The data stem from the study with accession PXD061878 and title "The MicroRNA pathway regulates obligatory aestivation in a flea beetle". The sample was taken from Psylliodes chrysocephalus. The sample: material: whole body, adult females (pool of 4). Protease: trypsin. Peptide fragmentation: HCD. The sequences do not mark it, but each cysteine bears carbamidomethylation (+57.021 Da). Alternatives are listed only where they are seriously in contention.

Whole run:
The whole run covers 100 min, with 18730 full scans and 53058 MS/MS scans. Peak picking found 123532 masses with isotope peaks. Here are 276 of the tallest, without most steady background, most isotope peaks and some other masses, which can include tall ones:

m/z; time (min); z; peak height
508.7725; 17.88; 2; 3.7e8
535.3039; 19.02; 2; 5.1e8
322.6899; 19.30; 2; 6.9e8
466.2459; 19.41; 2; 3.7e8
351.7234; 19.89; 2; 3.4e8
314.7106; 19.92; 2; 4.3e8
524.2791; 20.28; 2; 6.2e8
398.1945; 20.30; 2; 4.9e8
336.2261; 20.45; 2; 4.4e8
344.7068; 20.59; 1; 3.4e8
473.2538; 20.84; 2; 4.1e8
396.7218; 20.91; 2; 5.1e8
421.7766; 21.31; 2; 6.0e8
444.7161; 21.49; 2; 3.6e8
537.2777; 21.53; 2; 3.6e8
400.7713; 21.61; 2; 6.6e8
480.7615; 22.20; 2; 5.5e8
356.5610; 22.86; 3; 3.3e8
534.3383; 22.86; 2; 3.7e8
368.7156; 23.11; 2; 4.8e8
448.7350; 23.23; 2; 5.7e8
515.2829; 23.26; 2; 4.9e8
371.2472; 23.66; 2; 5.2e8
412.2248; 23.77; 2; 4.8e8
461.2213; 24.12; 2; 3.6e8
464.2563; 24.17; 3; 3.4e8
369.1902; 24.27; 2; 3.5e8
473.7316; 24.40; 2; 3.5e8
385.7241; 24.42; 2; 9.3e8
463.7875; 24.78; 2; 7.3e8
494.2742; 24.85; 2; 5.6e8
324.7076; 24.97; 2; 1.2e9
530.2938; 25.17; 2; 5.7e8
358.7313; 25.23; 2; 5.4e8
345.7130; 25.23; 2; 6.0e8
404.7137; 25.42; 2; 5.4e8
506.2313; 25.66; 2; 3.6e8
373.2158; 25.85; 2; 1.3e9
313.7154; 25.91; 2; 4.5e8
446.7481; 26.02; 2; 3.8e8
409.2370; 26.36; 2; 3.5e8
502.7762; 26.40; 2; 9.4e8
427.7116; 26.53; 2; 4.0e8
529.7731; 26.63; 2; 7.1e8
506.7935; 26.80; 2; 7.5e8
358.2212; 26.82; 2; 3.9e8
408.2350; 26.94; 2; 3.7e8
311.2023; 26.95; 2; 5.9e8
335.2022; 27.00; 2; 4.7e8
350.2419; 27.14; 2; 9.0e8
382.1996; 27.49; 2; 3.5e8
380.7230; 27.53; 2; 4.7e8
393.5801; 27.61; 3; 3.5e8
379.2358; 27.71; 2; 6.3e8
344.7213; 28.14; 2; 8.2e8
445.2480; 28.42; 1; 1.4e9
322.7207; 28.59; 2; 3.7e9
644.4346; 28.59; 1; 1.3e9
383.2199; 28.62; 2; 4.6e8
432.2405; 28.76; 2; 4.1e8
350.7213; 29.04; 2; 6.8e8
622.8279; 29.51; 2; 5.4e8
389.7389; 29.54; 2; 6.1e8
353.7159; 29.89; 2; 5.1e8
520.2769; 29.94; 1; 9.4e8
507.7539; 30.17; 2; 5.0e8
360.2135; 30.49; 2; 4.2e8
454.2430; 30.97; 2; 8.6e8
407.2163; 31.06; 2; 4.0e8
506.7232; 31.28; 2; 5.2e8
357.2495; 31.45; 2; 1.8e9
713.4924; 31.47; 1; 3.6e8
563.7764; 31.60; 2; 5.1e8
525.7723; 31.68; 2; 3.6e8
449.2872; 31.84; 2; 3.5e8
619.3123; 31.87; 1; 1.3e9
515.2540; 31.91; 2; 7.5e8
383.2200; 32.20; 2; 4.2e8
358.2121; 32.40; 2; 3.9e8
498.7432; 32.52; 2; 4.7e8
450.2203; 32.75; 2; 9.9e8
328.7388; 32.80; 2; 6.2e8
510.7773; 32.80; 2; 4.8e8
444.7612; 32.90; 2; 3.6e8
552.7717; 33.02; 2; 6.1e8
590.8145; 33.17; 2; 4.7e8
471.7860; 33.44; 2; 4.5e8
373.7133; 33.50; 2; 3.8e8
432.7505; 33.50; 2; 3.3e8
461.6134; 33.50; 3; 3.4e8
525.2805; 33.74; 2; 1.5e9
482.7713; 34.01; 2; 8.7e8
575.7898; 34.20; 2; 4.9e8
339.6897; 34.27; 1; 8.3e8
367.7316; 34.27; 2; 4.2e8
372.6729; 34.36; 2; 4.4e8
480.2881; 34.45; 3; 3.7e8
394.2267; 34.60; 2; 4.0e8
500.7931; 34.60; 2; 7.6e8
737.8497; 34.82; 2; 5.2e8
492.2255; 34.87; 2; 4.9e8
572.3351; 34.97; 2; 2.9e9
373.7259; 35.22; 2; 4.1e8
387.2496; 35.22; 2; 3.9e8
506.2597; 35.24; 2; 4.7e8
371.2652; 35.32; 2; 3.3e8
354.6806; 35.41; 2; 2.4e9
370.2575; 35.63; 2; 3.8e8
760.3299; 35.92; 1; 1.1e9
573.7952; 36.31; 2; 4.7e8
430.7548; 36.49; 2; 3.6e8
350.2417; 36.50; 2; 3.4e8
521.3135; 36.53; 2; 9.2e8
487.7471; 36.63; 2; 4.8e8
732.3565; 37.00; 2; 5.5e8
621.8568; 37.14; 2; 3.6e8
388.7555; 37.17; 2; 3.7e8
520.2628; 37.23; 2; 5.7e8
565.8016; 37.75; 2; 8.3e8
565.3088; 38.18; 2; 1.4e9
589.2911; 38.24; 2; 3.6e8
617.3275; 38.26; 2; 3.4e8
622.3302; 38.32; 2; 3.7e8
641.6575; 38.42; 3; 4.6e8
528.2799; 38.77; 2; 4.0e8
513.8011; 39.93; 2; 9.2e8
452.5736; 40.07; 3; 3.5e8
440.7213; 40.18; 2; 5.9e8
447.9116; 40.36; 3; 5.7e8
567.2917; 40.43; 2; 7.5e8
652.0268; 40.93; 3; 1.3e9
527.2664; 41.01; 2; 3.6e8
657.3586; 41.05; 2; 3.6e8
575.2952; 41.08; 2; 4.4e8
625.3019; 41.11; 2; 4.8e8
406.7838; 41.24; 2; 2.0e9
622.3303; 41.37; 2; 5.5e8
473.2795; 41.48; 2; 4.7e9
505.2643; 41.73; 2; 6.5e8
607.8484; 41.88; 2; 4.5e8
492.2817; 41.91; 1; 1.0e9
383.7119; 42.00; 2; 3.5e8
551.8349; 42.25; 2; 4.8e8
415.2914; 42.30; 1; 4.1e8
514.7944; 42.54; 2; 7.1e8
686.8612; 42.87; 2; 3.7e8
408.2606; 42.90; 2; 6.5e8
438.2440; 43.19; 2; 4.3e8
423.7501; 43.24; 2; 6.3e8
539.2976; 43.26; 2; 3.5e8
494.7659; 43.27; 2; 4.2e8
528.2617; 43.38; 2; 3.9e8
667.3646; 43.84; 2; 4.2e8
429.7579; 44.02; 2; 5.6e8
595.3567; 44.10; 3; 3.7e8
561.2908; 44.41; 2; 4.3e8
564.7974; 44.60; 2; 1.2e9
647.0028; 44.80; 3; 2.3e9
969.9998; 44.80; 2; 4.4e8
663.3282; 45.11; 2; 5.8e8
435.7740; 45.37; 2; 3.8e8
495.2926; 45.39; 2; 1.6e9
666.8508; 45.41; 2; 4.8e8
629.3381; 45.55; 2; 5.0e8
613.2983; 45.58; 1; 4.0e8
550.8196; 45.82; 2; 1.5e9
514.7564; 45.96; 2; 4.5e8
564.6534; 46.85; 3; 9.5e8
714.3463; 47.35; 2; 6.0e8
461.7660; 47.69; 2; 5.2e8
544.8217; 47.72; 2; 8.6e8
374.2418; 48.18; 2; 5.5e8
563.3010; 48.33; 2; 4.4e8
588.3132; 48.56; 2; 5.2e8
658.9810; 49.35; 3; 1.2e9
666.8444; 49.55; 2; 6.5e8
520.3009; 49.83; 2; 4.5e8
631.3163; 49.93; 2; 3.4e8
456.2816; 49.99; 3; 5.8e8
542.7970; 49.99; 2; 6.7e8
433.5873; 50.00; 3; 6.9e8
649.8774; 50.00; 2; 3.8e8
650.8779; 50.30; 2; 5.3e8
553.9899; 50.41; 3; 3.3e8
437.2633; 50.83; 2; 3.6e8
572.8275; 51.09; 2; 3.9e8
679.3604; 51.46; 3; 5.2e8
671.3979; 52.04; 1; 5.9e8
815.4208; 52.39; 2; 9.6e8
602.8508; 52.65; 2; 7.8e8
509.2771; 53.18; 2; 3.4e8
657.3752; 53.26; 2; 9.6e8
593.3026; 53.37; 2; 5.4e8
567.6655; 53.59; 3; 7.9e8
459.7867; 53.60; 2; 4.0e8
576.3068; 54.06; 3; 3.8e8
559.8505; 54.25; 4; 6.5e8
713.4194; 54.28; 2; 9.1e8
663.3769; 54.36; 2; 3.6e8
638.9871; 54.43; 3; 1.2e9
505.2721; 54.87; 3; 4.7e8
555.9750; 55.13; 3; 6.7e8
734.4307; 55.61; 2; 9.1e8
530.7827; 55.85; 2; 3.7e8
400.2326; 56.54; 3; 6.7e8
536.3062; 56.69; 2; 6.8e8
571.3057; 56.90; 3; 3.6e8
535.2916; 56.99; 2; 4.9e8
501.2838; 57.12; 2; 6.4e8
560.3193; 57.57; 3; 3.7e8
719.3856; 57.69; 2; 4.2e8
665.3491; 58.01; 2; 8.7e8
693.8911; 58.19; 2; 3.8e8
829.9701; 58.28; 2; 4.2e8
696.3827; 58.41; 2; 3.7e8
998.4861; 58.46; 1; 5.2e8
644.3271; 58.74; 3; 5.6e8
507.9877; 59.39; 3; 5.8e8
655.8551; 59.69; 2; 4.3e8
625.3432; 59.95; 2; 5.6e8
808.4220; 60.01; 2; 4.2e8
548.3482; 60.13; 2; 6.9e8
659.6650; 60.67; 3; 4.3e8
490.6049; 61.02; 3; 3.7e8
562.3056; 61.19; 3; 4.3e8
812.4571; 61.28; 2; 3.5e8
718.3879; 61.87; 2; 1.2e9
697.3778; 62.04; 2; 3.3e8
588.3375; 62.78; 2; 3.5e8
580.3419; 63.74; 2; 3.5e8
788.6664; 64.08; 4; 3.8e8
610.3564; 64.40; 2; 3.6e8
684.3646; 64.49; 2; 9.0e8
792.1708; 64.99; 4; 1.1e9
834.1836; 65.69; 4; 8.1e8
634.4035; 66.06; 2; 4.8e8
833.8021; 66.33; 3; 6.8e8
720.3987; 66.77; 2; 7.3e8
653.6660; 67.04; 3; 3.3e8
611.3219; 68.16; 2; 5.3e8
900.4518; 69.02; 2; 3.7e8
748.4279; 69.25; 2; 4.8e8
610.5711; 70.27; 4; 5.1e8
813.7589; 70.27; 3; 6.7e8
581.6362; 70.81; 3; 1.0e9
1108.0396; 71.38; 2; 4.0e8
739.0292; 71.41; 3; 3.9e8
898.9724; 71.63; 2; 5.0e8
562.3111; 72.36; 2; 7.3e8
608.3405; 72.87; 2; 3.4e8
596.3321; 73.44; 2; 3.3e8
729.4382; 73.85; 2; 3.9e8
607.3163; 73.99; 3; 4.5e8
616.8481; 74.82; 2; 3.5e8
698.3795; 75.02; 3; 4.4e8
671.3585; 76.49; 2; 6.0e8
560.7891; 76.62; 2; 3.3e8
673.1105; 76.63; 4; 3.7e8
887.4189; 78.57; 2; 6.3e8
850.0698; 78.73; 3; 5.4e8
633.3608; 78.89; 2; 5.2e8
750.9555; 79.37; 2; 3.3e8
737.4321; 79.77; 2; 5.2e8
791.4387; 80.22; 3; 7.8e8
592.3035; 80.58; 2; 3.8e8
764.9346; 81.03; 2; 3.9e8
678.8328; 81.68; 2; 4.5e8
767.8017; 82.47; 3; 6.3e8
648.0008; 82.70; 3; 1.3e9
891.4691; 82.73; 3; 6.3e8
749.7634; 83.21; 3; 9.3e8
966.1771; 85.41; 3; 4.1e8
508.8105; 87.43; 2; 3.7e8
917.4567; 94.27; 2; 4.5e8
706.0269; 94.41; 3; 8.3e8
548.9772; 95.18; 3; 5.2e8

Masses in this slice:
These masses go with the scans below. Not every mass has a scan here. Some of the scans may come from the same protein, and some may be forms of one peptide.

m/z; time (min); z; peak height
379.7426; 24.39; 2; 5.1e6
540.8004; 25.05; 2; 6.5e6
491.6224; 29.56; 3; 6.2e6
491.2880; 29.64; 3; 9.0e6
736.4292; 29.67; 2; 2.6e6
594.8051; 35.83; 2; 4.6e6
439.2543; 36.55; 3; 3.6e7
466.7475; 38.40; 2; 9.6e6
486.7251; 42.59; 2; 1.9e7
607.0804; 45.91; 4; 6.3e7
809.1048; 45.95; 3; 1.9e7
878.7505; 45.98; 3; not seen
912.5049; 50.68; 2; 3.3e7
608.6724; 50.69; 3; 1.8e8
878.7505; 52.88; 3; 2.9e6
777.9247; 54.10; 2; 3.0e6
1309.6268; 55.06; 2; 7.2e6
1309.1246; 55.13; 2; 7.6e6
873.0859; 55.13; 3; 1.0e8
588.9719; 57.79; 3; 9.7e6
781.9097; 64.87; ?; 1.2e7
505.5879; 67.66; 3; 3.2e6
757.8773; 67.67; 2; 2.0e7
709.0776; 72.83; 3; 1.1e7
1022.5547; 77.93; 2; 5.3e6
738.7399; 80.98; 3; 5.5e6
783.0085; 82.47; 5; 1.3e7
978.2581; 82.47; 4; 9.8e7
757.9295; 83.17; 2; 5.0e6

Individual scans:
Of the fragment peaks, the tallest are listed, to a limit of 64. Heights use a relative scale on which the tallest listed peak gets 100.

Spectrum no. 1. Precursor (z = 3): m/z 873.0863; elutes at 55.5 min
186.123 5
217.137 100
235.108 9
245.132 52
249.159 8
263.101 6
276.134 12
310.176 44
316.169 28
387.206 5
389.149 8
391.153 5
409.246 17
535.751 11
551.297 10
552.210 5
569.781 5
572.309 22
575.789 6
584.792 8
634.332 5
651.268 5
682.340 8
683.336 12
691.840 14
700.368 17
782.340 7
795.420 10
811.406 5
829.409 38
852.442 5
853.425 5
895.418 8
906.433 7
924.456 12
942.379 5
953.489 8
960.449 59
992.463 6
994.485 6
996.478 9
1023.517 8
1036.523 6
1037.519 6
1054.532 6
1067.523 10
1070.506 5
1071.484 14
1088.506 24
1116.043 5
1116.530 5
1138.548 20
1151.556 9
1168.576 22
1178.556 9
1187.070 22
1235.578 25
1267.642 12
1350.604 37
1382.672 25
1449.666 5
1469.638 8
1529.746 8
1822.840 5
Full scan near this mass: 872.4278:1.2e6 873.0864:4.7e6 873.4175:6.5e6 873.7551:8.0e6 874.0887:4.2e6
Hits:
#1 MLAAGTHLGTTNVDFQMEQYVYK, probability 99%
Protein: Small ribosomal subunit protein uS2 (PSYICH_LOCUS10625, A0A9P0GHB9)
Matched peaks: 217.14 is a2, 235.11 is internal DF-CO, 245.13 is b2, 263.10 is internal DF, 276.13 is internal FQ, 310.18 is y2, 316.17 is b3, 387.21 is b4, 389.15 is internal QME, 409.25 is y3, 535.75 is y8-H2O++, 552.21 is internal MEQY, 572.31 is y4, 575.79 is b12-H2O++, 584.79 is b12++, 634.33 is b13++, 682.34 is b7, 683.34 is y5-NH3, 691.84 is b14++, 700.37 is y5, 795.42 is b8, 811.41 is y6-H2O, 829.41 is y6, 852.44 is b9, 953.49 is b10, 960.45 is y7, 1036.52 is b11-H2O, 1037.52 is b11-H2O isotope, 1054.53 is b11, 1070.51 is y8-H2O, 1071.48 is y8-NH3, 1088.51 is y8, 1151.56 is y20++, 1168.58 is b12, 1178.56 is y21-NH3++, 1187.07 is y21++, 1235.58 is y9, 1267.64 is b13, 1350.60 is y10, 1382.67 is b14, 1449.67 is y11, 1529.75 is b15, 1822.84 is y15

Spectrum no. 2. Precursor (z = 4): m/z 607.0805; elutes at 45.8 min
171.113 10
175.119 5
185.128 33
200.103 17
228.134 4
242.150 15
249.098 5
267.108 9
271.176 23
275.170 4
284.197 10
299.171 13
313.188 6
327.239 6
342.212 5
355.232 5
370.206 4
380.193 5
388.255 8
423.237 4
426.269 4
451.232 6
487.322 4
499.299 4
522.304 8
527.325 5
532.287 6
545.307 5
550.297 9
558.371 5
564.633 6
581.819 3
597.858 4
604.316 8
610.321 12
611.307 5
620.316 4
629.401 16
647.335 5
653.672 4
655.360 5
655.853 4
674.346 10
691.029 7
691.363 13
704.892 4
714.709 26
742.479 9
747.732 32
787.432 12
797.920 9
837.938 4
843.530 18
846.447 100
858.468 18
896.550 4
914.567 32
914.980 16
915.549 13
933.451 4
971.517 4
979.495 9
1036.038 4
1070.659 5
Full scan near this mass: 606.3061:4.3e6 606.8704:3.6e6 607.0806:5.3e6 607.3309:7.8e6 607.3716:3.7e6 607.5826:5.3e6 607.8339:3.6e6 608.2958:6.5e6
Hits:
#1 AIVAIEHPGEVFVISSRPYGQR, probability 99%
Protein: Small ribosomal subunit protein uS2 (PSYICH_LOCUS10625, A0A9P0GHB9)
Matched peaks: 171.11 is internal VA, 175.12 is y1, 185.13 is b2, 249.10 is internal EH-H2O, 267.11 is internal EH, 284.20 is b3, 327.24 is a4, 355.23 is b4, 380.19 is internal IEH, 451.23 is internal AIEH, 532.29 is y9++, 564.63 is y15+++, 581.82 is y10++, 610.32 is y16+++, 620.32 is y5, 655.36 is y11++, 691.03 is y18+++, 691.36 is y18+++ isotope, 704.89 is y12++, 714.71 is y19+++, 747.73 is y20+++, 797.92 is y14++, 837.94 is y15-NH3++, 846.45 is y15++, 914.98 is y16++, 933.45 is y8-NH3, 979.50 is y17++, 1036.04 is y18++

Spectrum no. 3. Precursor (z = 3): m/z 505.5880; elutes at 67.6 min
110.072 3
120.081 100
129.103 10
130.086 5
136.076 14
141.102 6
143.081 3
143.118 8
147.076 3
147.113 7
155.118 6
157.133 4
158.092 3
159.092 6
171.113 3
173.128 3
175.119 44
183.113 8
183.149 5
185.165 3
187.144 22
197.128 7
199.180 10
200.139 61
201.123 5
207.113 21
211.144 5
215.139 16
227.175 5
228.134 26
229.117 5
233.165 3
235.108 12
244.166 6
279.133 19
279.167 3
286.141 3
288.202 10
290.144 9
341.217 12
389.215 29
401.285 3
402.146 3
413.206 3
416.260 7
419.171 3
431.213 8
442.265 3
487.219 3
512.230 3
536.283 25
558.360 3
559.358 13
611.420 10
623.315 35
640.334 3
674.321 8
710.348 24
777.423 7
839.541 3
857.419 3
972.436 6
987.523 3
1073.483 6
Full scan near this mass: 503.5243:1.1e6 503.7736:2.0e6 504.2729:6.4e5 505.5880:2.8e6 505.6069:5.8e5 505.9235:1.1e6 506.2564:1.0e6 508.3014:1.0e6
Hits:
#1 NILTTDFSSFVDR, probability 99%
Protein: Cytochrome P450 (PSYICH_LOCUS15436, A0A9P0DF42)
Matched peaks: 120.08 is immonium F, 158.09 is y1-NH3, 175.12 is y1, 187.14 is internal LT-CO, 197.13 is internal LT-H2O, 199.18 is internal IL-CO, 200.14 is a2, 207.11 is internal FS-CO, 215.14 is internal LT, 227.18 is internal IL, 228.13 is b2, 235.11 is internal FS, 290.14 is y2, 341.22 is b3, 389.22 is y3, 431.21 is internal LTTD, 442.27 is b4, 536.28 is y4, 623.32 is y5, 640.33 is b6-H2O, 710.35 is y6, 857.42 is y7, 972.44 is y8, 1073.48 is y9

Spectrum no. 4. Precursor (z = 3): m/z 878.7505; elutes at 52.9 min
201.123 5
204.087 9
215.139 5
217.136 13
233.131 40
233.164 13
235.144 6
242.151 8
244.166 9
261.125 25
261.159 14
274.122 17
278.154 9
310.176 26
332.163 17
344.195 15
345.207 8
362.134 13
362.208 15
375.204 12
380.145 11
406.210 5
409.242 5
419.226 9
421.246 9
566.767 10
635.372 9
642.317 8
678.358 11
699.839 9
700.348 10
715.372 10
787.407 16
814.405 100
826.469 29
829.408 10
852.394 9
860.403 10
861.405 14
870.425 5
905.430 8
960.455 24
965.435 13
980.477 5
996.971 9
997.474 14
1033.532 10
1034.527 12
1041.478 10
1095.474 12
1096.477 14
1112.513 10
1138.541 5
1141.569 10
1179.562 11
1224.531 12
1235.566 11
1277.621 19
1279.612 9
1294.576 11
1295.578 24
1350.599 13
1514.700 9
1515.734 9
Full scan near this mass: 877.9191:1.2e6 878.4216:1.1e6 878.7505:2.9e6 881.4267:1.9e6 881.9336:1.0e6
Hits:
#1 M(+15.99)LAAGTHLGTTNVDFQMEQYVYK with an M+1 precursor, probability 90%
Protein: Small ribosomal subunit protein uS2 (PSYICH_LOCUS10625, A0A9P0GHB9)
Matched peaks: 233.13 is a2, 261.13 is b2, 310.18 is y2, 332.16 is b3, 406.21 is b8++, 409.24 is y3, 642.32 is b13++, 699.84 is b14++, 829.41 is y6, 960.46 is y7, 1235.57 is y9, 1350.60 is y10

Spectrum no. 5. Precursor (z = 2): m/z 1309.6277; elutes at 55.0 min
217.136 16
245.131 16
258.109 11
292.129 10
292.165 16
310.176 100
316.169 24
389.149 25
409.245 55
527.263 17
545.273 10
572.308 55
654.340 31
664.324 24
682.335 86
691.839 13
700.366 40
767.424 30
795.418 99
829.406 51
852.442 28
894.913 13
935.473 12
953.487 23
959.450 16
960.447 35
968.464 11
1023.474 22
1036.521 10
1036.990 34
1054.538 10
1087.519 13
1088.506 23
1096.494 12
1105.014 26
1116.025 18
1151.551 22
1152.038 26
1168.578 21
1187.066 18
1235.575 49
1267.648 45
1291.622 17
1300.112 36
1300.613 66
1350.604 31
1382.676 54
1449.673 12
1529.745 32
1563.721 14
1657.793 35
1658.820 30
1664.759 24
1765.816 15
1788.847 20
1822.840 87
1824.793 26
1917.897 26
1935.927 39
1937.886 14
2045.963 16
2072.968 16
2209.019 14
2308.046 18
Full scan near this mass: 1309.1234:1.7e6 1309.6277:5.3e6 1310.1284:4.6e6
Hits:
#1 MLAAGTHLGTTNVDFQMEQYVYK with an M+1 precursor, probability 99%
Protein: Small ribosomal subunit protein uS2 (PSYICH_LOCUS10625, A0A9P0GHB9)
Matched peaks: 217.14 is a2, 245.13 is b2, 258.11 is internal EQ, 292.13 is internal QY, 292.17 is y2-H2O, 310.18 is y2, 316.17 is b3, 389.15 is internal QME, 409.25 is y3, 527.26 is b6-H2O, 545.27 is b6, 572.31 is y4, 654.34 is a7, 664.32 is b7-H2O, 682.34 is b7, 691.84 is b14++, 700.37 is y5, 767.42 is a8, 795.42 is b8, 829.41 is y6, 852.44 is b9, 894.91 is b17++, 935.47 is b10-H2O, 953.49 is b10, 959.45 is b18++, 960.45 is y7, 968.46 is y16++, 1023.47 is b19++, 1036.52 is b11-H2O, 1036.99 is y17++, 1054.54 is b11, 1087.52 is y18++, 1088.51 is y8, 1096.49 is b20-NH3++, 1105.01 is b20++, 1116.03 is y19++, 1151.55 is y20++, 1168.58 is b12, 1187.07 is y21++, 1235.58 is y9, 1267.65 is b13, 1300.11 is precursor-H2O++, 1300.61 is precursor-NH3++, 1350.60 is y10, 1382.68 is b14, 1449.67 is y11, 1529.75 is b15, 1563.72 is y12, 1657.79 is b16, 1664.76 is y13, 1765.82 is y14, 1788.85 is b17, 1822.84 is y15, 1917.90 is b18, 1935.93 is y16, 2045.96 is b19, 2072.97 is y17, 2209.02 is b20, 2308.05 is b21

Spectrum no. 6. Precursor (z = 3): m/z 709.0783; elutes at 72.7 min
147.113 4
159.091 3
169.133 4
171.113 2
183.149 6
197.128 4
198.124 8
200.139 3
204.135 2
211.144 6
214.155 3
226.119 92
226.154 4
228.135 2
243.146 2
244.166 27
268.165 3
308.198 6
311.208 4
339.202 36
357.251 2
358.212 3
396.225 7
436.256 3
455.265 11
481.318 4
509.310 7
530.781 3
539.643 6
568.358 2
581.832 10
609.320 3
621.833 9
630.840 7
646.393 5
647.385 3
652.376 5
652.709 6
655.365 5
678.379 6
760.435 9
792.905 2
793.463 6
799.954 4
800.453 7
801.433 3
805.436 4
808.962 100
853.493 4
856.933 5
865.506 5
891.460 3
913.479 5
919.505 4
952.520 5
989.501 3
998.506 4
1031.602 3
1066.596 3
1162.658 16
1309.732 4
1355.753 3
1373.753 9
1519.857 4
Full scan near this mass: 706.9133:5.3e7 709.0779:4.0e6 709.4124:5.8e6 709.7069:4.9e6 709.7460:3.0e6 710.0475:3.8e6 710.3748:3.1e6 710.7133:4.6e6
Hits:
#1 GIPQIPPIFPLGNHSLSLPK, probability 99%
Protein: Cytochrome P450 (PSYICH_LOCUS15436, A0A9P0DF42)
Matched peaks: 147.11 is y1, 171.11 is b2, 183.15 is internal IP-CO, 198.12 is internal PQ-CO, 211.14 is internal IP, 226.12 is internal PQ, 226.15 is y2-H2O, 244.17 is y2, 268.17 is b3, 308.20 is internal IPP, 339.20 is internal IPQ, 357.25 is y3, 358.21 is internal PIF, 396.23 is b4, 436.26 is internal PQIP, 455.27 is internal PPIF, 509.31 is b5, 581.83 is y11++, 646.39 is internal PQIPPI, 652.38 is y18+++, 652.71 is y18+++ isotope, 655.37 is y12++, 760.44 is y14++, 799.95 is y15-H2O++, 800.45 is y15-NH3++, 808.96 is y15++, 865.51 is y16++, 952.52 is y9, 1162.66 is y11, 1309.73 is y12, 1519.86 is y14

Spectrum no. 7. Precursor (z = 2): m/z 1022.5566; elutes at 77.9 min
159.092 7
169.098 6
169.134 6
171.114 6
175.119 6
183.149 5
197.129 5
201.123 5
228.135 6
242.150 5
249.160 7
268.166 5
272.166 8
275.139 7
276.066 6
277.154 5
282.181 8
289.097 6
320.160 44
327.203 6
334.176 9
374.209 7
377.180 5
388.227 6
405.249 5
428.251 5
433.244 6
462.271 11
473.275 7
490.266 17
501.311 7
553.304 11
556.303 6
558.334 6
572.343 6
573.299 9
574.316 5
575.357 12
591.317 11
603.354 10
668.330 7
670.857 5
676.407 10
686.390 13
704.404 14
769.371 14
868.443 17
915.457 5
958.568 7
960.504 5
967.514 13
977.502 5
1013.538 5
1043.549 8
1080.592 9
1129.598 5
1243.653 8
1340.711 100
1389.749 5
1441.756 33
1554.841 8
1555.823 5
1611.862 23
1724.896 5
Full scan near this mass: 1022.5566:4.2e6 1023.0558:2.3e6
Hits:
#1 GVYLGLTPYLVVTDATYAK, probability 99%
Protein: Cytochrome P450 (PSYICH_LOCUS15436, A0A9P0DF42)
Matched peaks: 171.11 is internal LG, 201.12 is y2-NH3, 249.16 is internal YL-CO, 277.15 is internal YL, 320.16 is b3, 334.18 is internal YLG, 374.21 is internal PYL, 405.25 is a4, 433.24 is b4, 462.27 is a5, 473.28 is internal PYLV, 490.27 is b5, 553.30 is y5, 572.34 is internal PYLVV, 575.36 is a6, 603.35 is b6, 668.33 is y6, 670.86 is y12++, 676.41 is a7, 686.39 is b7-H2O, 704.40 is b7, 769.37 is y7, 868.44 is y8, 967.51 is y9, 1013.54 is precursor-H2O++, 1080.59 is y10, 1243.65 is y11, 1340.71 is y12, 1441.76 is y13, 1554.84 is y14, 1611.86 is y15

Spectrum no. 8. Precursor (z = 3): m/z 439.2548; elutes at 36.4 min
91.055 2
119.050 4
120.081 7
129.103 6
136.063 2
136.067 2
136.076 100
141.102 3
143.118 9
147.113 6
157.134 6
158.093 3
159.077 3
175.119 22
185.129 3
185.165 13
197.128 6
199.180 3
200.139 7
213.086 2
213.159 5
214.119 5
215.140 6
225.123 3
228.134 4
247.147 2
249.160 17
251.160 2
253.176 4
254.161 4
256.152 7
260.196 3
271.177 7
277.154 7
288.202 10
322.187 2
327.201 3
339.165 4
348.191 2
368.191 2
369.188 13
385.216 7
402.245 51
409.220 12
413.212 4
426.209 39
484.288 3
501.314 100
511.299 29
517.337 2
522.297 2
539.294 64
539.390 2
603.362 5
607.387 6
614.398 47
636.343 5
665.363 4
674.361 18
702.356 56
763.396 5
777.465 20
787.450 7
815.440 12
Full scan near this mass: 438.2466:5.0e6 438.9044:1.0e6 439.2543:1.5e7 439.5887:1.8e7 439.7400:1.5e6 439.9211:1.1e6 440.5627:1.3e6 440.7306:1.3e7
Hits:
#1 RPDGIYIVNLR, probability 99%
Protein: Small ribosomal subunit protein uS2 (PSYICH_LOCUS10625, A0A9P0GHB9)
Matched peaks: 136.08 is immonium Y, 158.09 is y1-NH3, 175.12 is y1, 185.17 is internal IV-CO, 200.14 is internal NL-CO, 213.09 is internal PD, 213.16 is internal IV, 214.12 is internal VN, 228.13 is internal NL, 249.16 is internal IY-CO, 251.16 is y4++, 254.16 is b2, 271.18 is y2-NH3, 277.15 is internal IY, 288.20 is y2, 327.20 is internal IVN, 369.19 is b3, 385.22 is y3-NH3, 402.25 is y3, 426.21 is b4, 484.29 is y4-NH3, 501.31 is y4, 511.30 is a5, 539.29 is b5, 614.40 is y5, 674.36 is a6, 702.36 is b6, 777.47 is y6, 787.45 is a7, 815.44 is b7

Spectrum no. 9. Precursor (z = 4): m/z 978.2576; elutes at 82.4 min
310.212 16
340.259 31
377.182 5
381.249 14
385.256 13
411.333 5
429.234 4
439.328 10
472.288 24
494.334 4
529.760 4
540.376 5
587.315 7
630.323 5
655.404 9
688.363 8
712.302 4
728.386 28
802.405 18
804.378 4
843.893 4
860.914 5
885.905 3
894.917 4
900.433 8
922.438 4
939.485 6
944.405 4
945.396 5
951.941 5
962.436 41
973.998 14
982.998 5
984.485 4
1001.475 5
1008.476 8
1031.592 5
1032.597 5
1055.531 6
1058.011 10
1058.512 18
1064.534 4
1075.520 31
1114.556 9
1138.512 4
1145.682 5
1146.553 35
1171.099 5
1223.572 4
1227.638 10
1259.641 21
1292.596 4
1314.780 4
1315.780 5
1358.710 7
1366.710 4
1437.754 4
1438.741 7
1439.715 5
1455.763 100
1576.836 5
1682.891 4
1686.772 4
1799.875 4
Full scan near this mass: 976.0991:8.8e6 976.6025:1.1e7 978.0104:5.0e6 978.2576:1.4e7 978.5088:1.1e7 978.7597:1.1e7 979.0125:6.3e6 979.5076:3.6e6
Hits:
#1 LLIVTDPSFDHQPITEASYVNIPVIALCNTDSPLR with an M+1 precursor, probability 99%
Protein: Small ribosomal subunit protein uS2 (PSYICH_LOCUS10625, A0A9P0GHB9)
Matched peaks: 310.21 is internal IPV, 340.26 is b3, 377.18 is internal YVN, 381.25 is internal PVIA, 385.26 is y3, 411.33 is a4, 429.23 is internal IVTD, 439.33 is b4, 472.29 is y4, 494.33 is internal PVIAL, 540.38 is b5, 587.32 is y5, 630.32 is y11++, 655.40 is b6, 688.36 is y6, 712.30 is internal PSFDHQ, 728.39 is y13++, 802.41 is y7, 939.49 is b17++, 962.44 is y8, 974.00 is b18-H2O++, 983.00 is b18++, 1055.53 is b19-H2O++, 1064.53 is b19++, 1075.52 is y9, 1146.55 is y10, 1171.10 is b21++, 1227.64 is b22++, 1259.64 is y11, 1358.71 is y12, 1366.71 is b12, 1437.75 is y13-H2O, 1438.74 is y13-NH3, 1455.76 is y13, 1576.84 is b14, 1682.89 is y15

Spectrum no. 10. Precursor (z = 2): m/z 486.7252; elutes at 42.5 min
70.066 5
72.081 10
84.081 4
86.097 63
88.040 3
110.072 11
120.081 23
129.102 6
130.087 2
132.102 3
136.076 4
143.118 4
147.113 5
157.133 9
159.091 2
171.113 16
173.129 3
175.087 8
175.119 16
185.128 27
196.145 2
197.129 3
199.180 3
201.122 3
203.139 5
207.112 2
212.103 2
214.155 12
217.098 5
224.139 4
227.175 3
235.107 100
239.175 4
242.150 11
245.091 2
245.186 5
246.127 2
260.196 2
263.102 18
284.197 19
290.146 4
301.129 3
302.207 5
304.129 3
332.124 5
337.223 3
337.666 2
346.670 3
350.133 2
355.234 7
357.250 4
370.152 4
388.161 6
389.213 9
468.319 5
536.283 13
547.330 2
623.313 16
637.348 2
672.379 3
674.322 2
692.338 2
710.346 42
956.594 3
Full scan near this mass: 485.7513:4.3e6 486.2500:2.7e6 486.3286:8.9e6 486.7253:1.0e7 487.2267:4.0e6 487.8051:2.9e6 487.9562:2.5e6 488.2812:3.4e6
Compared with scan 3, this peptide measures about 542.31 Da lighter. Shared peaks include scan 3's y1, y2, y3, y4, y5 and y6.
Hits:
#1 DFSSFVDR, probability 99%
Protein: Cytochrome P450 (PSYICH_LOCUS15436, A0A9P0DF42)
Matched peaks: 72.08 is immonium V, 88.04 is a1, 120.08 is immonium F, 175.12 is y1, 235.11 is a2, 245.09 is b2-H2O, 263.10 is b2, 290.15 is y2, 332.12 is b3-H2O, 346.67 is y6-H2O++, 350.13 is b3, 389.21 is y3, 536.28 is y4, 623.31 is y5, 692.34 is y6-H2O, 710.35 is y6

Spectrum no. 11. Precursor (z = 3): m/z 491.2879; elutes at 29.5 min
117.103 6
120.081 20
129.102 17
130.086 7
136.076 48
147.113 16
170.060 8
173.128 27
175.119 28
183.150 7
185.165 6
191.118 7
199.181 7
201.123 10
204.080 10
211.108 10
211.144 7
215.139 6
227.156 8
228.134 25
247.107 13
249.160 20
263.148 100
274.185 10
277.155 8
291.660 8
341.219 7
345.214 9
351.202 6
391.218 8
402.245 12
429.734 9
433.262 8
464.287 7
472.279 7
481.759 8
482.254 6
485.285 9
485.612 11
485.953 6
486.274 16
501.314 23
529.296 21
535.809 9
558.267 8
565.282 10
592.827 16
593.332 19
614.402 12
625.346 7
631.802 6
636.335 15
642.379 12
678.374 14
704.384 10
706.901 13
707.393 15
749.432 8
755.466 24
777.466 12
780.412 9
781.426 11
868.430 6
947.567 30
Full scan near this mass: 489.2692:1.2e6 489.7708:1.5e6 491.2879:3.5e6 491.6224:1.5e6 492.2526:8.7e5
Against scan 8, the neutral mass is about 156.10 Da heavier. The peaks in common include that scan's y1, y3, y4, y5 and y6.
Hits:
#1 RRPDGIYIVNLR, probability 99%
Protein: Small ribosomal subunit protein uS2 (PSYICH_LOCUS10625, A0A9P0GHB9)
Matched peaks: 136.08 is immonium Y, 175.12 is y1, 228.13 is internal NL, 249.16 is internal IY-CO, 263.15 is b4++, 277.16 is internal IY, 291.66 is b5++, 402.25 is y3, 429.73 is b7++, 485.29 is precursor-H2O+++, 485.61 is precursor-NH3+++, 486.27 is b8++, 501.31 is y4, 535.81 is b9++, 565.28 is b5-NH3, 592.83 is b10++, 593.33 is b10++ isotope, 614.40 is y5, 678.37 is b6-NH3, 777.47 is y6, 947.57 is y8

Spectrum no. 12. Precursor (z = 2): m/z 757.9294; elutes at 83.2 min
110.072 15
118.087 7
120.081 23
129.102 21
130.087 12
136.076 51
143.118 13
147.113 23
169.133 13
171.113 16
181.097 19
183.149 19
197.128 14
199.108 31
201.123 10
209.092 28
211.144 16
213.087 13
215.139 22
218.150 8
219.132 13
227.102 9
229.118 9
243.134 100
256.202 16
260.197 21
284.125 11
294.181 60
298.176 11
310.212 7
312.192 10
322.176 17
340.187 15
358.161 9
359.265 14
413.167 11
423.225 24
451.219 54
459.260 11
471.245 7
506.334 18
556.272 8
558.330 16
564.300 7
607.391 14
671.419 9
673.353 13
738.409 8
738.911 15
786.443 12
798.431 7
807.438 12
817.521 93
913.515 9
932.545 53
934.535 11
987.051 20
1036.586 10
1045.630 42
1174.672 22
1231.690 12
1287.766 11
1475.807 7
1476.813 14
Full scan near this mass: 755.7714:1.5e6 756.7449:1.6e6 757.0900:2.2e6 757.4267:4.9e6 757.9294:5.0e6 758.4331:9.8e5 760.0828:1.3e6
Hits:
#1 EPLELDPLTFVLK with an M+1 precursor, probability 99%
Protein: a variant or close relative of Cytochrome P450 (PSYICH_LOCUS15436, A0A9P0DF42)
Matched peaks: 120.08 is immonium F, 129.10 is y1-H2O, 130.09 is y1-NH3, 147.11 is y1, 183.15 is internal PL-CO, 197.13 is internal LT-H2O, 199.11 is a2, 201.12 is internal LD-CO, 209.09 is b2-H2O, 211.14 is internal PL, 213.09 is internal DP, 215.14 is internal LT, 227.10 is b2, 229.12 is internal LD, 243.13 is internal LE, 260.20 is y2, 312.19 is a3, 322.18 is b3-H2O, 340.19 is b3, 358.16 is internal ELD, 359.27 is y3, 451.22 is b4-H2O, 459.26 is internal PLTF, 471.25 is internal LELD, 506.33 is y4, 558.33 is internal PLTFV, 564.30 is b5-H2O, 817.52 is y7, 932.55 is y8, 1045.63 is y9, 1174.67 is y10, 1287.77 is y11

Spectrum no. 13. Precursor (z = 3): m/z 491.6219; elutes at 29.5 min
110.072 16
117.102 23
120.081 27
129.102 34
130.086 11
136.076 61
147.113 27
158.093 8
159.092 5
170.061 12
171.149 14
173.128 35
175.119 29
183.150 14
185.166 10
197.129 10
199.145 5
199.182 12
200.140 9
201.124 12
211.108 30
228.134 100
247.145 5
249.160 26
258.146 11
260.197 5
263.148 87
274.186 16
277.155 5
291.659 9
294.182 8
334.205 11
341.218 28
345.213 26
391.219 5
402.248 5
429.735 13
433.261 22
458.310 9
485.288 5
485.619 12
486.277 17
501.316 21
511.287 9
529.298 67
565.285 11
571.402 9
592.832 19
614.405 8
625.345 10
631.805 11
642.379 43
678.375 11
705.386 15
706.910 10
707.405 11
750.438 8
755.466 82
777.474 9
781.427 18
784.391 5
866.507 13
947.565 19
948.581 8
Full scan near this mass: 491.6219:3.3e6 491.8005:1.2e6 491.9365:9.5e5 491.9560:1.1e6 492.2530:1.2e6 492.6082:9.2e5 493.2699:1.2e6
Hits:
#1 RRPDGIYIVNLR with an M+1 precursor, probability 99%
Protein: Small ribosomal subunit protein uS2 (PSYICH_LOCUS10625, A0A9P0GHB9)
Matched peaks: 136.08 is immonium Y, 158.09 is y1-NH3, 175.12 is y1, 263.15 is b4++, 291.66 is b5++, 402.25 is y3, 429.74 is b7++, 485.29 is precursor-H2O+++, 485.62 is precursor-NH3+++, 486.28 is b8++, 501.32 is y4, 565.29 is b5-NH3, 592.83 is b10++, 614.41 is y5, 678.38 is b6-NH3, 777.47 is y6, 947.57 is y8

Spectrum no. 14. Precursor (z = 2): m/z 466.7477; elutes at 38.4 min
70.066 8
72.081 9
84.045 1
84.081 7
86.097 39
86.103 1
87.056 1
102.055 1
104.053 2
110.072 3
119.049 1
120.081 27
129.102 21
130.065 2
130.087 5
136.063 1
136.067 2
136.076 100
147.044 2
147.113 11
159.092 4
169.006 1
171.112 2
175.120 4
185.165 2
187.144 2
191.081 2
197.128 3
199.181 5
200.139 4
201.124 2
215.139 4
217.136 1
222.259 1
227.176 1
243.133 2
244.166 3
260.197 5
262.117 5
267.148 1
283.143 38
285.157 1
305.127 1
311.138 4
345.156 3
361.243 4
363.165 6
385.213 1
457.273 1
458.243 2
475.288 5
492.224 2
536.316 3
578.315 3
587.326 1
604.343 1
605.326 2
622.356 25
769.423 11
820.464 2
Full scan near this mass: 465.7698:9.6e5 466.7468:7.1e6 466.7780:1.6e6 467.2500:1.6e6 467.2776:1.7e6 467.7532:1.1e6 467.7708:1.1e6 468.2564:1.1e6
Hits:
#1 YFFNTIK, probability 99%
Protein: a variant or close relative of Cytochrome P450 (PSYICH_LOCUS15436, A0A9P0DF42)
Matched peaks: 84.08 is immonium K-NH3, 86.10 is immonium L/I, 87.06 is immonium N, 120.08 is immonium F, 129.10 is y1-H2O, 130.09 is y1-NH3, 136.08 is immonium Y, 147.11 is y1, 187.14 is internal TI-CO, 197.13 is internal TI-H2O, 215.14 is internal TI, 260.20 is y2, 262.12 is internal FN, 283.14 is a2, 311.14 is b2, 345.16 is internal FNT-H2O, 361.24 is y3, 363.17 is internal FNT, 385.21 is y6++, 457.27 is y4-H2O, 475.29 is y4, 604.34 is y5-H2O, 605.33 is y5-NH3, 622.36 is y5, 769.42 is y6

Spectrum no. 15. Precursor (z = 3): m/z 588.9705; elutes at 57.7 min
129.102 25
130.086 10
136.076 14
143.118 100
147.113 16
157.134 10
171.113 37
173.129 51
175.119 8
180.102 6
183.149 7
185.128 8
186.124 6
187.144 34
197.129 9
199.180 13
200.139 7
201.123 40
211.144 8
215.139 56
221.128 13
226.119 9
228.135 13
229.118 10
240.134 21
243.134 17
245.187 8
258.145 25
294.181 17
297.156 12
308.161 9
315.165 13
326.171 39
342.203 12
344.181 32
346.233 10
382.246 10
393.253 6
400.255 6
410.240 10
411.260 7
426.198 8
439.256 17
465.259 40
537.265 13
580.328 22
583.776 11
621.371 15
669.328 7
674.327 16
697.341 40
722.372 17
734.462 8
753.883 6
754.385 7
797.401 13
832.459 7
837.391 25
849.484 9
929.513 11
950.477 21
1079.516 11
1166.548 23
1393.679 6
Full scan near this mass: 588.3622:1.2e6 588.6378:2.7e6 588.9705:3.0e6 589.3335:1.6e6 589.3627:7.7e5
Hits:
#1 GISLGGLSEIYHNEFK with an M+1 precursor, probability 99%
Protein: Cytochrome P450 (PSYICH_LOCUS15436, A0A9P0DF42)
Matched peaks: 129.10 is y1-H2O, 130.09 is y1-NH3, 136.08 is immonium Y, 143.12 is a2, 147.11 is y1, 171.11 is b2, 228.14 is internal LGG, 240.13 is b3-H2O, 258.15 is b3, 294.18 is y2, 315.17 is internal SLGG, 410.24 is b5-H2O, 537.27 is y4, 583.78 is y9++, 674.33 is y5, 697.34 is y12++, 753.88 is y13++, 754.39 is y13++ isotope, 797.40 is y14++, 837.39 is y6, 950.48 is y7, 1079.52 is y8, 1166.55 is y9, 1393.68 is y12

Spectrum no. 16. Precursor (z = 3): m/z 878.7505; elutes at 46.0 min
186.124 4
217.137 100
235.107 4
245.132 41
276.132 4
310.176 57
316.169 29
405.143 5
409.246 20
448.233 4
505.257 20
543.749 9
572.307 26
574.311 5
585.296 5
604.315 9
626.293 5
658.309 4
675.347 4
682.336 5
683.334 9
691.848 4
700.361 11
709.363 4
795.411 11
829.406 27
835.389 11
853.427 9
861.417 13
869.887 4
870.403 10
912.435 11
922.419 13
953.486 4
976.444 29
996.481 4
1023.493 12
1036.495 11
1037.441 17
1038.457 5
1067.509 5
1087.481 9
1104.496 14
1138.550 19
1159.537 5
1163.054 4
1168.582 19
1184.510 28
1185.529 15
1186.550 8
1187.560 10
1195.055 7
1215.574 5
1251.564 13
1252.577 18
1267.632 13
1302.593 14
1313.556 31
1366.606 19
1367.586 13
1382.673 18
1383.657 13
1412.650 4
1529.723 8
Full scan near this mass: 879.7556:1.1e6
Hits:
#1 MLAAGTHLGTTNVDFQM(+15.99)EQYVYK with an M+1 precursor, probability 99%
Protein: Small ribosomal subunit protein uS2 (PSYICH_LOCUS10625, A0A9P0GHB9)
Matched peaks: 217.14 is a2, 245.13 is b2, 276.13 is internal FQ, 310.18 is y2, 316.17 is b3, 405.14 is internal QM(+15.99)E, 409.25 is y3, 543.75 is y8-H2O++, 572.31 is y4, 626.29 is y9++, 682.34 is b7, 683.33 is y5-NH3, 691.85 is b14++, 700.36 is y5, 795.41 is b8, 829.41 is y6, 953.49 is b10, 976.44 is y7, 1036.50 is y17-NH3++, 1087.48 is y8-NH3, 1104.50 is y8, 1159.54 is y20++, 1163.05 is y21-CH4SO++, 1168.58 is b12, 1186.55 is y21-NH3++, 1195.06 is y21++, 1251.56 is y9, 1252.58 is y9 isotope, 1267.63 is b13, 1302.59 is y10-CH4SO, 1366.61 is y10, 1382.67 is b14, 1529.72 is b15

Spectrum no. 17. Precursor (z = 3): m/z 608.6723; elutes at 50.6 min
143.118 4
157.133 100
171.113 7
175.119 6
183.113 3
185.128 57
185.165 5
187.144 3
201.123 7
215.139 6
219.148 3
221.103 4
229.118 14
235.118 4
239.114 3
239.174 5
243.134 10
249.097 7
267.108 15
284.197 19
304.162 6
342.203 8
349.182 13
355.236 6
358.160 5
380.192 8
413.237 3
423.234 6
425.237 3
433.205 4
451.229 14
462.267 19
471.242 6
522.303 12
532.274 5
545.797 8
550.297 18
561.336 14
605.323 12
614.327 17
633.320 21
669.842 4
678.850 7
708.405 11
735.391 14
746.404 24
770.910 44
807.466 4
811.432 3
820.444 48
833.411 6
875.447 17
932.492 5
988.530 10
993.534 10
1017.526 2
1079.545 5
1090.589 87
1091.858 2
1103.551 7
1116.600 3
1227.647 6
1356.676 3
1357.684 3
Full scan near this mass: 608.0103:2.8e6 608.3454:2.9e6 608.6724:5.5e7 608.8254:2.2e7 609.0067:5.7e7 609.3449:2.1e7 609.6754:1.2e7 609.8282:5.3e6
Compared with scan 2, this peptide measures about 601.30 Da lighter. Recurring here: that scan's b2, b3, b4 and y1. Moved by the same mass, divided by the ion's charge: scan 2's y15++ to 545.80 (y10++ here), y16++ to 614.33 (y11++ here), y17++ to 678.85 (y12++ here), y18++ to 735.39 (y13++ here).
Hits:
#1 AIVAIEHPGEVFVISSR, probability 99%
Protein: Small ribosomal subunit protein uS2 (PSYICH_LOCUS10625, A0A9P0GHB9)
Matched peaks: 143.12 is internal VA-CO, 157.13 is a2, 171.11 is internal VA, 175.12 is y1, 183.11 is internal IS-H2O, 185.13 is b2, 201.12 is internal IS, 215.14 is internal IE-CO, 229.12 is internal EV, 235.12 is internal HP, 239.11 is internal EH-CO, 243.13 is internal IE, 249.10 is internal EH-H2O, 267.11 is internal EH, 284.20 is b3, 349.18 is y3, 355.24 is b4, 380.19 is internal IEH, 413.24 is internal VAIE, 433.21 is internal GEVF, 451.23 is internal AIEH, 462.27 is y4, 545.80 is y10++, 561.34 is y5, 605.32 is y11-H2O++, 614.33 is y11++, 669.84 is y12-H2O++, 678.85 is y12++, 708.41 is y6, 735.39 is y13++, 770.91 is y14++, 807.47 is y7, 811.43 is y15-H2O++, 820.44 is y15++, 993.53 is y9, 1090.59 is y10, 1116.60 is b11, 1227.65 is y11

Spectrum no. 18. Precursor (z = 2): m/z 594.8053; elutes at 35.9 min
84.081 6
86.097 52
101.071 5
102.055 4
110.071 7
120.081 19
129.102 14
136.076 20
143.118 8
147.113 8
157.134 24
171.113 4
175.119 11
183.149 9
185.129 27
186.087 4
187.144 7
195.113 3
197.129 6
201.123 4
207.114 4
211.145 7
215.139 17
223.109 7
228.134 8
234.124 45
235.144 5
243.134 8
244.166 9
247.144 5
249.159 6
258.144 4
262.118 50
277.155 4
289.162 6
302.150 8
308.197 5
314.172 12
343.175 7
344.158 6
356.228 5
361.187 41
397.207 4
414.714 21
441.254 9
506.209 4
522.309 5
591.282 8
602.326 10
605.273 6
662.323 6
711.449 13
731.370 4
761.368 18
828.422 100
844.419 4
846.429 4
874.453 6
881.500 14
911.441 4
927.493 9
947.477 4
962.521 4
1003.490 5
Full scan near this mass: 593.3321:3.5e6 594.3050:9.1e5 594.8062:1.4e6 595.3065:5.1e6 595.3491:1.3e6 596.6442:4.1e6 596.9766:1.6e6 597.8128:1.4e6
Hits:
#1 NFVPEALENR, probability 99%
Protein: a variant or close relative of Cytochrome P450 (PSYICH_LOCUS15436, A0A9P0DF42)
Matched peaks: 86.10 is immonium L/I, 102.06 is immonium E, 120.08 is immonium F, 157.13 is internal AL-CO, 175.12 is y1, 185.13 is internal AL, 197.13 is internal VP, 215.14 is internal LE-CO, 234.12 is a2, 243.13 is internal LE, 247.14 is internal FV, 262.12 is b2, 289.16 is y2, 314.17 is internal EAL, 343.18 is b3-H2O, 344.16 is b3-NH3, 361.19 is b3, 397.21 is internal VPEA, 414.71 is y7++, 602.33 is y5, 731.37 is y6, 828.42 is y7, 927.49 is y8

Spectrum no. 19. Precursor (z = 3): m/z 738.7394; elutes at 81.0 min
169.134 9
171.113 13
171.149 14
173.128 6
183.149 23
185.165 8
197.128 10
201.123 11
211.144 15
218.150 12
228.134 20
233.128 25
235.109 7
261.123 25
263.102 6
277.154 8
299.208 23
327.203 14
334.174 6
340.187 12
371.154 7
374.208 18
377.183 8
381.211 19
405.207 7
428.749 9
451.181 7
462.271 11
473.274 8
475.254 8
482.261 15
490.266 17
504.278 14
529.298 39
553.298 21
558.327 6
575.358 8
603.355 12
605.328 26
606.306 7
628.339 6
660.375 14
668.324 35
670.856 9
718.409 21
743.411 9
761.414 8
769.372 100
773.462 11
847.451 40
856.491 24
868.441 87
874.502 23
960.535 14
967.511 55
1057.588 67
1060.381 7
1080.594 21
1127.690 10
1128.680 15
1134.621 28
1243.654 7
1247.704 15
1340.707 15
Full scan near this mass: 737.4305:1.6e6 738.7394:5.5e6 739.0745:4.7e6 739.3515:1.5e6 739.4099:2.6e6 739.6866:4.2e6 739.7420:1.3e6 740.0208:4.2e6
Compared with scan 7, this peptide measures about 170.10 Da heavier. The peaks in common include that scan's y6, y7, y8, y9, y10, y11, y12 and y12++. Shifted by that mass: scan 7's b3 to 490.27 (b5 here), b4 to 603.36 (b6 here), b5 to 660.38 (b7 here), b6 to 773.46 (b8 here), b7 to 874.50 (b9 here).
Hits:
#1 LGGVYLGLTPYLVVTDATYAK, probability 99%
Protein: Cytochrome P450 (PSYICH_LOCUS15436, A0A9P0DF42)
Matched peaks: 171.11 is b2, 201.12 is y2-NH3, 218.15 is y2, 228.13 is b3, 233.13 is internal PY-CO, 235.11 is internal YA, 261.12 is internal PY, 277.15 is y5++, 299.21 is a4, 327.20 is b4, 334.17 is internal YLG, 374.21 is internal PYL, 377.18 is internal GGVY, 381.21 is y3, 451.18 is internal DATY, 462.27 is a5, 473.27 is internal PYLV, 475.25 is y9-H2O++, 482.26 is y4, 490.27 is b5, 553.30 is y5, 575.36 is a6, 603.36 is b6, 660.38 is b7, 668.32 is y6, 670.86 is y12++, 769.37 is y7, 773.46 is b8, 856.49 is b9-H2O, 868.44 is y8, 874.50 is b9, 967.51 is y9, 1080.59 is y10, 1134.62 is b11, 1243.65 is y11, 1247.70 is b12, 1340.71 is y12

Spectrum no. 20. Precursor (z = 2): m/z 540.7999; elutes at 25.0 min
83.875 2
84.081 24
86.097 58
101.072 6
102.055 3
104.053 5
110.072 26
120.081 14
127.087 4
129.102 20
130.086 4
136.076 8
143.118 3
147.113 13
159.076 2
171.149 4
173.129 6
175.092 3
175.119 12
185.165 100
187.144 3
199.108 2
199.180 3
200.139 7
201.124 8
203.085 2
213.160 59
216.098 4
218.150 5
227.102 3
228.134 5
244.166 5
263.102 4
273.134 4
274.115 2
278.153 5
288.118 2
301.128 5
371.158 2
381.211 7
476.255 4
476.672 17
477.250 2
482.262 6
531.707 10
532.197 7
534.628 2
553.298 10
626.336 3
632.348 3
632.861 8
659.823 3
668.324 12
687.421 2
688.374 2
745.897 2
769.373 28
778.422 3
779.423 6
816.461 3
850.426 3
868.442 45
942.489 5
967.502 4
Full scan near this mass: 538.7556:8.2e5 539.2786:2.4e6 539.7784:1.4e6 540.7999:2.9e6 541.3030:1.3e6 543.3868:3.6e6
Against scan 7, this peptide measures about 963.51 Da lighter. Shared peaks include that scan's y5, y6, y7, y8 and y9.
Hits:
#1 LVVTDATYAK, probability 99%
Protein: Cytochrome P450 (PSYICH_LOCUS15436, A0A9P0DF42)
Matched peaks: 84.08 is immonium K-NH3, 86.10 is immonium L/I, 129.10 is y1-H2O, 130.09 is y1-NH3, 136.08 is immonium Y, 147.11 is y1, 185.17 is a2, 200.14 is y2-H2O, 201.12 is y2-NH3, 213.16 is b2, 218.15 is y2, 288.12 is internal TDA, 381.21 is y3, 482.26 is y4, 553.30 is y5, 668.32 is y6, 769.37 is y7, 850.43 is y8-H2O, 868.44 is y8, 967.50 is y9

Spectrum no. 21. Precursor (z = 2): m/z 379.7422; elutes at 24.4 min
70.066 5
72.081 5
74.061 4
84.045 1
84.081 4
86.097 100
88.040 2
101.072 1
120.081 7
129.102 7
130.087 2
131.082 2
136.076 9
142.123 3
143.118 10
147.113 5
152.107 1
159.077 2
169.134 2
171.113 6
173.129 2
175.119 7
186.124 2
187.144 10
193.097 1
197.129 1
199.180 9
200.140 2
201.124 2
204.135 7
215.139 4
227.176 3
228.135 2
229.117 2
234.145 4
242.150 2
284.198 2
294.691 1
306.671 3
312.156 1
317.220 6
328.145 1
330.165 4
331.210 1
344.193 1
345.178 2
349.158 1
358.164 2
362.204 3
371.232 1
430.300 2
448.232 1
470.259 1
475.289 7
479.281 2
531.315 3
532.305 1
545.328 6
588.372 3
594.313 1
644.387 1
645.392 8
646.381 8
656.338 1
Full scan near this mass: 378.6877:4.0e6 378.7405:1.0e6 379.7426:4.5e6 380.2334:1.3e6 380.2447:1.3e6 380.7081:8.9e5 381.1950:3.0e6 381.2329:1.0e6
Hits:
#1 LGILQSK, probability 99%
Protein: a variant or close relative of Cytochrome P450 (PSYICH_LOCUS15436, A0A9P0DF42)
Matched peaks: 84.05 is immonium Q-NH3, 84.08 is immonium K-NH3, 86.10 is immonium L/I, 101.07 is immonium Q, 129.10 is y1-H2O, 130.09 is y1-NH3, 143.12 is a2, 147.11 is y1, 171.11 is b2, 199.18 is internal IL-CO, 227.18 is internal IL, 234.15 is y2, 242.15 is internal LQ, 284.20 is b3, 294.69 is y5++, 344.19 is y3-H2O, 345.18 is y3-NH3, 362.20 is y3, 371.23 is precursor-NH3++, 475.29 is y4, 588.37 is y5, 645.39 is y6

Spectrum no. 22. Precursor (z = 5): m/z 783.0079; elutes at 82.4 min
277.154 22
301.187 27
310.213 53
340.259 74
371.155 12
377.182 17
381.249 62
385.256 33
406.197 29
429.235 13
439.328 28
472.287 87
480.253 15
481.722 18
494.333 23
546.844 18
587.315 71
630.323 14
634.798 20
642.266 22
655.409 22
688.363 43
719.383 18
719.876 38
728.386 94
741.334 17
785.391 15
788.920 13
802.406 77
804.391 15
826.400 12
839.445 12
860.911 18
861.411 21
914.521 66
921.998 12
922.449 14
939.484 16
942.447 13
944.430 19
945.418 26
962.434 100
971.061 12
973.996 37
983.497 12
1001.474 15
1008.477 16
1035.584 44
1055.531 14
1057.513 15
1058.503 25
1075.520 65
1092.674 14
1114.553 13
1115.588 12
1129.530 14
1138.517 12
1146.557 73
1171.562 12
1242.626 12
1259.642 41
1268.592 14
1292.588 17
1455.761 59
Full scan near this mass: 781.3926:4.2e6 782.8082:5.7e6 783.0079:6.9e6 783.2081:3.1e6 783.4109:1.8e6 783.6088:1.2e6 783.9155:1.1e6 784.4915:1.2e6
Hits:
#1 LLIVTDPSFDHQPITEASYVNIPVIALCNTDSPLR with an M+2 precursor, probability 80%
#2 LLIVTDPSFDHQPITEASYVN(+0.98)IPVIALCNTDSPLR with an M+1 precursor, probability 10%
Deamidation and a 13C precursor both add about 1 Da.
Protein: Small ribosomal subunit protein uS2 (PSYICH_LOCUS10625, A0A9P0GHB9)
Matched peaks, assuming the first: 310.21 is internal IPV, 340.26 is b3, 377.18 is internal YVN, 381.25 is internal PVIA, 385.26 is y3, 429.24 is internal IVTD, 439.33 is b4, 472.29 is y4, 481.72 is y8++, 494.33 is internal PVIAL, 587.32 is y5, 630.32 is y11++, 655.41 is b6, 688.36 is y6, 719.38 is y13-H2O++, 719.88 is y13-NH3++, 728.39 is y13++, 788.92 is b14++, 802.41 is y7, 839.45 is b15++, 939.48 is b17++, 944.43 is y8-H2O, 945.42 is y8-NH3, 962.43 is y8, 974.00 is b18-H2O++, 1055.53 is b19-H2O++, 1057.51 is y9-H2O, 1075.52 is y9, 1129.53 is y10-NH3, 1146.56 is y10, 1259.64 is y11, 1455.76 is y13

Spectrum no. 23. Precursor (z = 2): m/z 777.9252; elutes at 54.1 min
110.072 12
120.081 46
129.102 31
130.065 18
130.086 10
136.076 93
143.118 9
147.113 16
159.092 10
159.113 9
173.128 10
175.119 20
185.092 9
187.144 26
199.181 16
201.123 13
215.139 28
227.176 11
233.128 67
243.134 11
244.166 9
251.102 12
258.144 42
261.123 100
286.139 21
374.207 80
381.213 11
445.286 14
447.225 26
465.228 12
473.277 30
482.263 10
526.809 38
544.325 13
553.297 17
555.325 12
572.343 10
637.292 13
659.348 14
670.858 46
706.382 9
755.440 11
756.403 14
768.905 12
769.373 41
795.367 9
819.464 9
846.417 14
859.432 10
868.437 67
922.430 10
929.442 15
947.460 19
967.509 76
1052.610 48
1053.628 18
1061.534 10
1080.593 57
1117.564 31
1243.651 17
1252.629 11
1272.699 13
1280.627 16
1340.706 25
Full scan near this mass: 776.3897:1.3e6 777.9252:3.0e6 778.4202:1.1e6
Compared with scan 20, this peptide measures about 474.25 Da heavier. Shared peaks include that scan's y1, y3, y4, y5, y7, y8 and y9.
Hits:
#1 LTPYLVVTDATYAK, probability 99%
Protein: Cytochrome P450 (PSYICH_LOCUS15436, A0A9P0DF42)
Matched peaks: 129.10 is y1-H2O, 130.09 is y1-NH3, 136.08 is immonium Y, 147.11 is y1, 187.14 is a2, 201.12 is y2-NH3, 215.14 is b2, 374.21 is internal PYL, 381.21 is y3, 473.28 is internal PYLV, 482.26 is y4, 553.30 is y5, 572.34 is internal PYLVV, 670.86 is y12++, 769.37 is y7, 868.44 is y8, 967.51 is y9, 1080.59 is y10, 1243.65 is y11, 1340.71 is y12

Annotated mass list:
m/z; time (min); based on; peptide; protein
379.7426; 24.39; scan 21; LGILQSK; a variant or close relative of Cytochrome P450 (A0A9P0DF42)
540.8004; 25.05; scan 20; LVVTDATYAK; Cytochrome P450 (A0A9P0DF42)
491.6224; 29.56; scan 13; RRPDGIYIVNLR with an M+1 precursor; Small ribosomal subunit protein uS2 (A0A9P0GHB9)
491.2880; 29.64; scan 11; RRPDGIYIVNLR; Small ribosomal subunit protein uS2 (A0A9P0GHB9)
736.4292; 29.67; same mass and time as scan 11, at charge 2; RRPDGIYIVNLR; Small ribosomal subunit protein uS2 (A0A9P0GHB9)
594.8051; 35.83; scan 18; NFVPEALENR; a variant or close relative of Cytochrome P450 (A0A9P0DF42)
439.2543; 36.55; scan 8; RPDGIYIVNLR; Small ribosomal subunit protein uS2 (A0A9P0GHB9)
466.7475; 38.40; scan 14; YFFNTIK; a variant or close relative of Cytochrome P450 (A0A9P0DF42)
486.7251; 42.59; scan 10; DFSSFVDR; Cytochrome P450 (A0A9P0DF42)
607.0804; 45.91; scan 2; AIVAIEHPGEVFVISSRPYGQR; Small ribosomal subunit protein uS2 (A0A9P0GHB9)
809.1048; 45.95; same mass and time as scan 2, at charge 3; AIVAIEHPGEVFVISSRPYGQR; Small ribosomal subunit protein uS2 (A0A9P0GHB9)
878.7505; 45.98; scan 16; MLAAGTHLGTTNVDFQM(+15.99)EQYVYK with an M+1 precursor; Small ribosomal subunit protein uS2 (A0A9P0GHB9)
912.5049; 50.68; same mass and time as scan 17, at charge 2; AIVAIEHPGEVFVISSR; Small ribosomal subunit protein uS2 (A0A9P0GHB9)
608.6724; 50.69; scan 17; AIVAIEHPGEVFVISSR; Small ribosomal subunit protein uS2 (A0A9P0GHB9)
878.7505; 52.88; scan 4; M(+15.99)LAAGTHLGTTNVDFQMEQYVYK with an M+1 precursor; Small ribosomal subunit protein uS2 (A0A9P0GHB9)
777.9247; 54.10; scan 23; LTPYLVVTDATYAK; Cytochrome P450 (A0A9P0DF42)
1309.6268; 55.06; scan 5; MLAAGTHLGTTNVDFQMEQYVYK with an M+1 precursor; Small ribosomal subunit protein uS2 (A0A9P0GHB9)
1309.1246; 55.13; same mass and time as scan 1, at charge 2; MLAAGTHLGTTNVDFQMEQYVYK; Small ribosomal subunit protein uS2 (A0A9P0GHB9)
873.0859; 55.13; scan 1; MLAAGTHLGTTNVDFQMEQYVYK; Small ribosomal subunit protein uS2 (A0A9P0GHB9)
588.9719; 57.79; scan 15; GISLGGLSEIYHNEFK with an M+1 precursor; Cytochrome P450 (A0A9P0DF42)
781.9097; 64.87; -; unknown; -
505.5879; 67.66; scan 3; NILTTDFSSFVDR; Cytochrome P450 (A0A9P0DF42)
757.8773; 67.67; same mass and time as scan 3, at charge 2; NILTTDFSSFVDR; Cytochrome P450 (A0A9P0DF42)
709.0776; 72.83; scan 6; GIPQIPPIFPLGNHSLSLPK; Cytochrome P450 (A0A9P0DF42)
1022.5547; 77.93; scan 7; GVYLGLTPYLVVTDATYAK; Cytochrome P450 (A0A9P0DF42)
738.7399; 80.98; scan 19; LGGVYLGLTPYLVVTDATYAK; Cytochrome P450 (A0A9P0DF42)
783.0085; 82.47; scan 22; LLIVTDPSFDHQPITEASYVNIPVIALCNTDSPLR with an M+2 precursor (uncertain); Small ribosomal subunit protein uS2 (A0A9P0GHB9)
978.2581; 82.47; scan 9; LLIVTDPSFDHQPITEASYVNIPVIALCNTDSPLR with an M+1 precursor; Small ribosomal subunit protein uS2 (A0A9P0GHB9)
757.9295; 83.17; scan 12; EPLELDPLTFVLK with an M+1 precursor; a variant or close relative of Cytochrome P450 (A0A9P0DF42)

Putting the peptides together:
- Scans 1, 2, 4, 5, 8, 9, 11, 13, 16, 17 and 22: 6 peptides of Small ribosomal subunit protein uS2 (PSYICH_LOCUS10625, A0A9P0GHB9). These scans cover residues 18-52, 64-85 and 121-155 of its 302 residues.
- Scans 3, 6, 7, 10, 12, 14, 15, 18, 19, 20, 21 and 23: 12 peptides of Cytochrome P450 (PSYICH_LOCUS15436, A0A9P0DF42) or of its close relatives.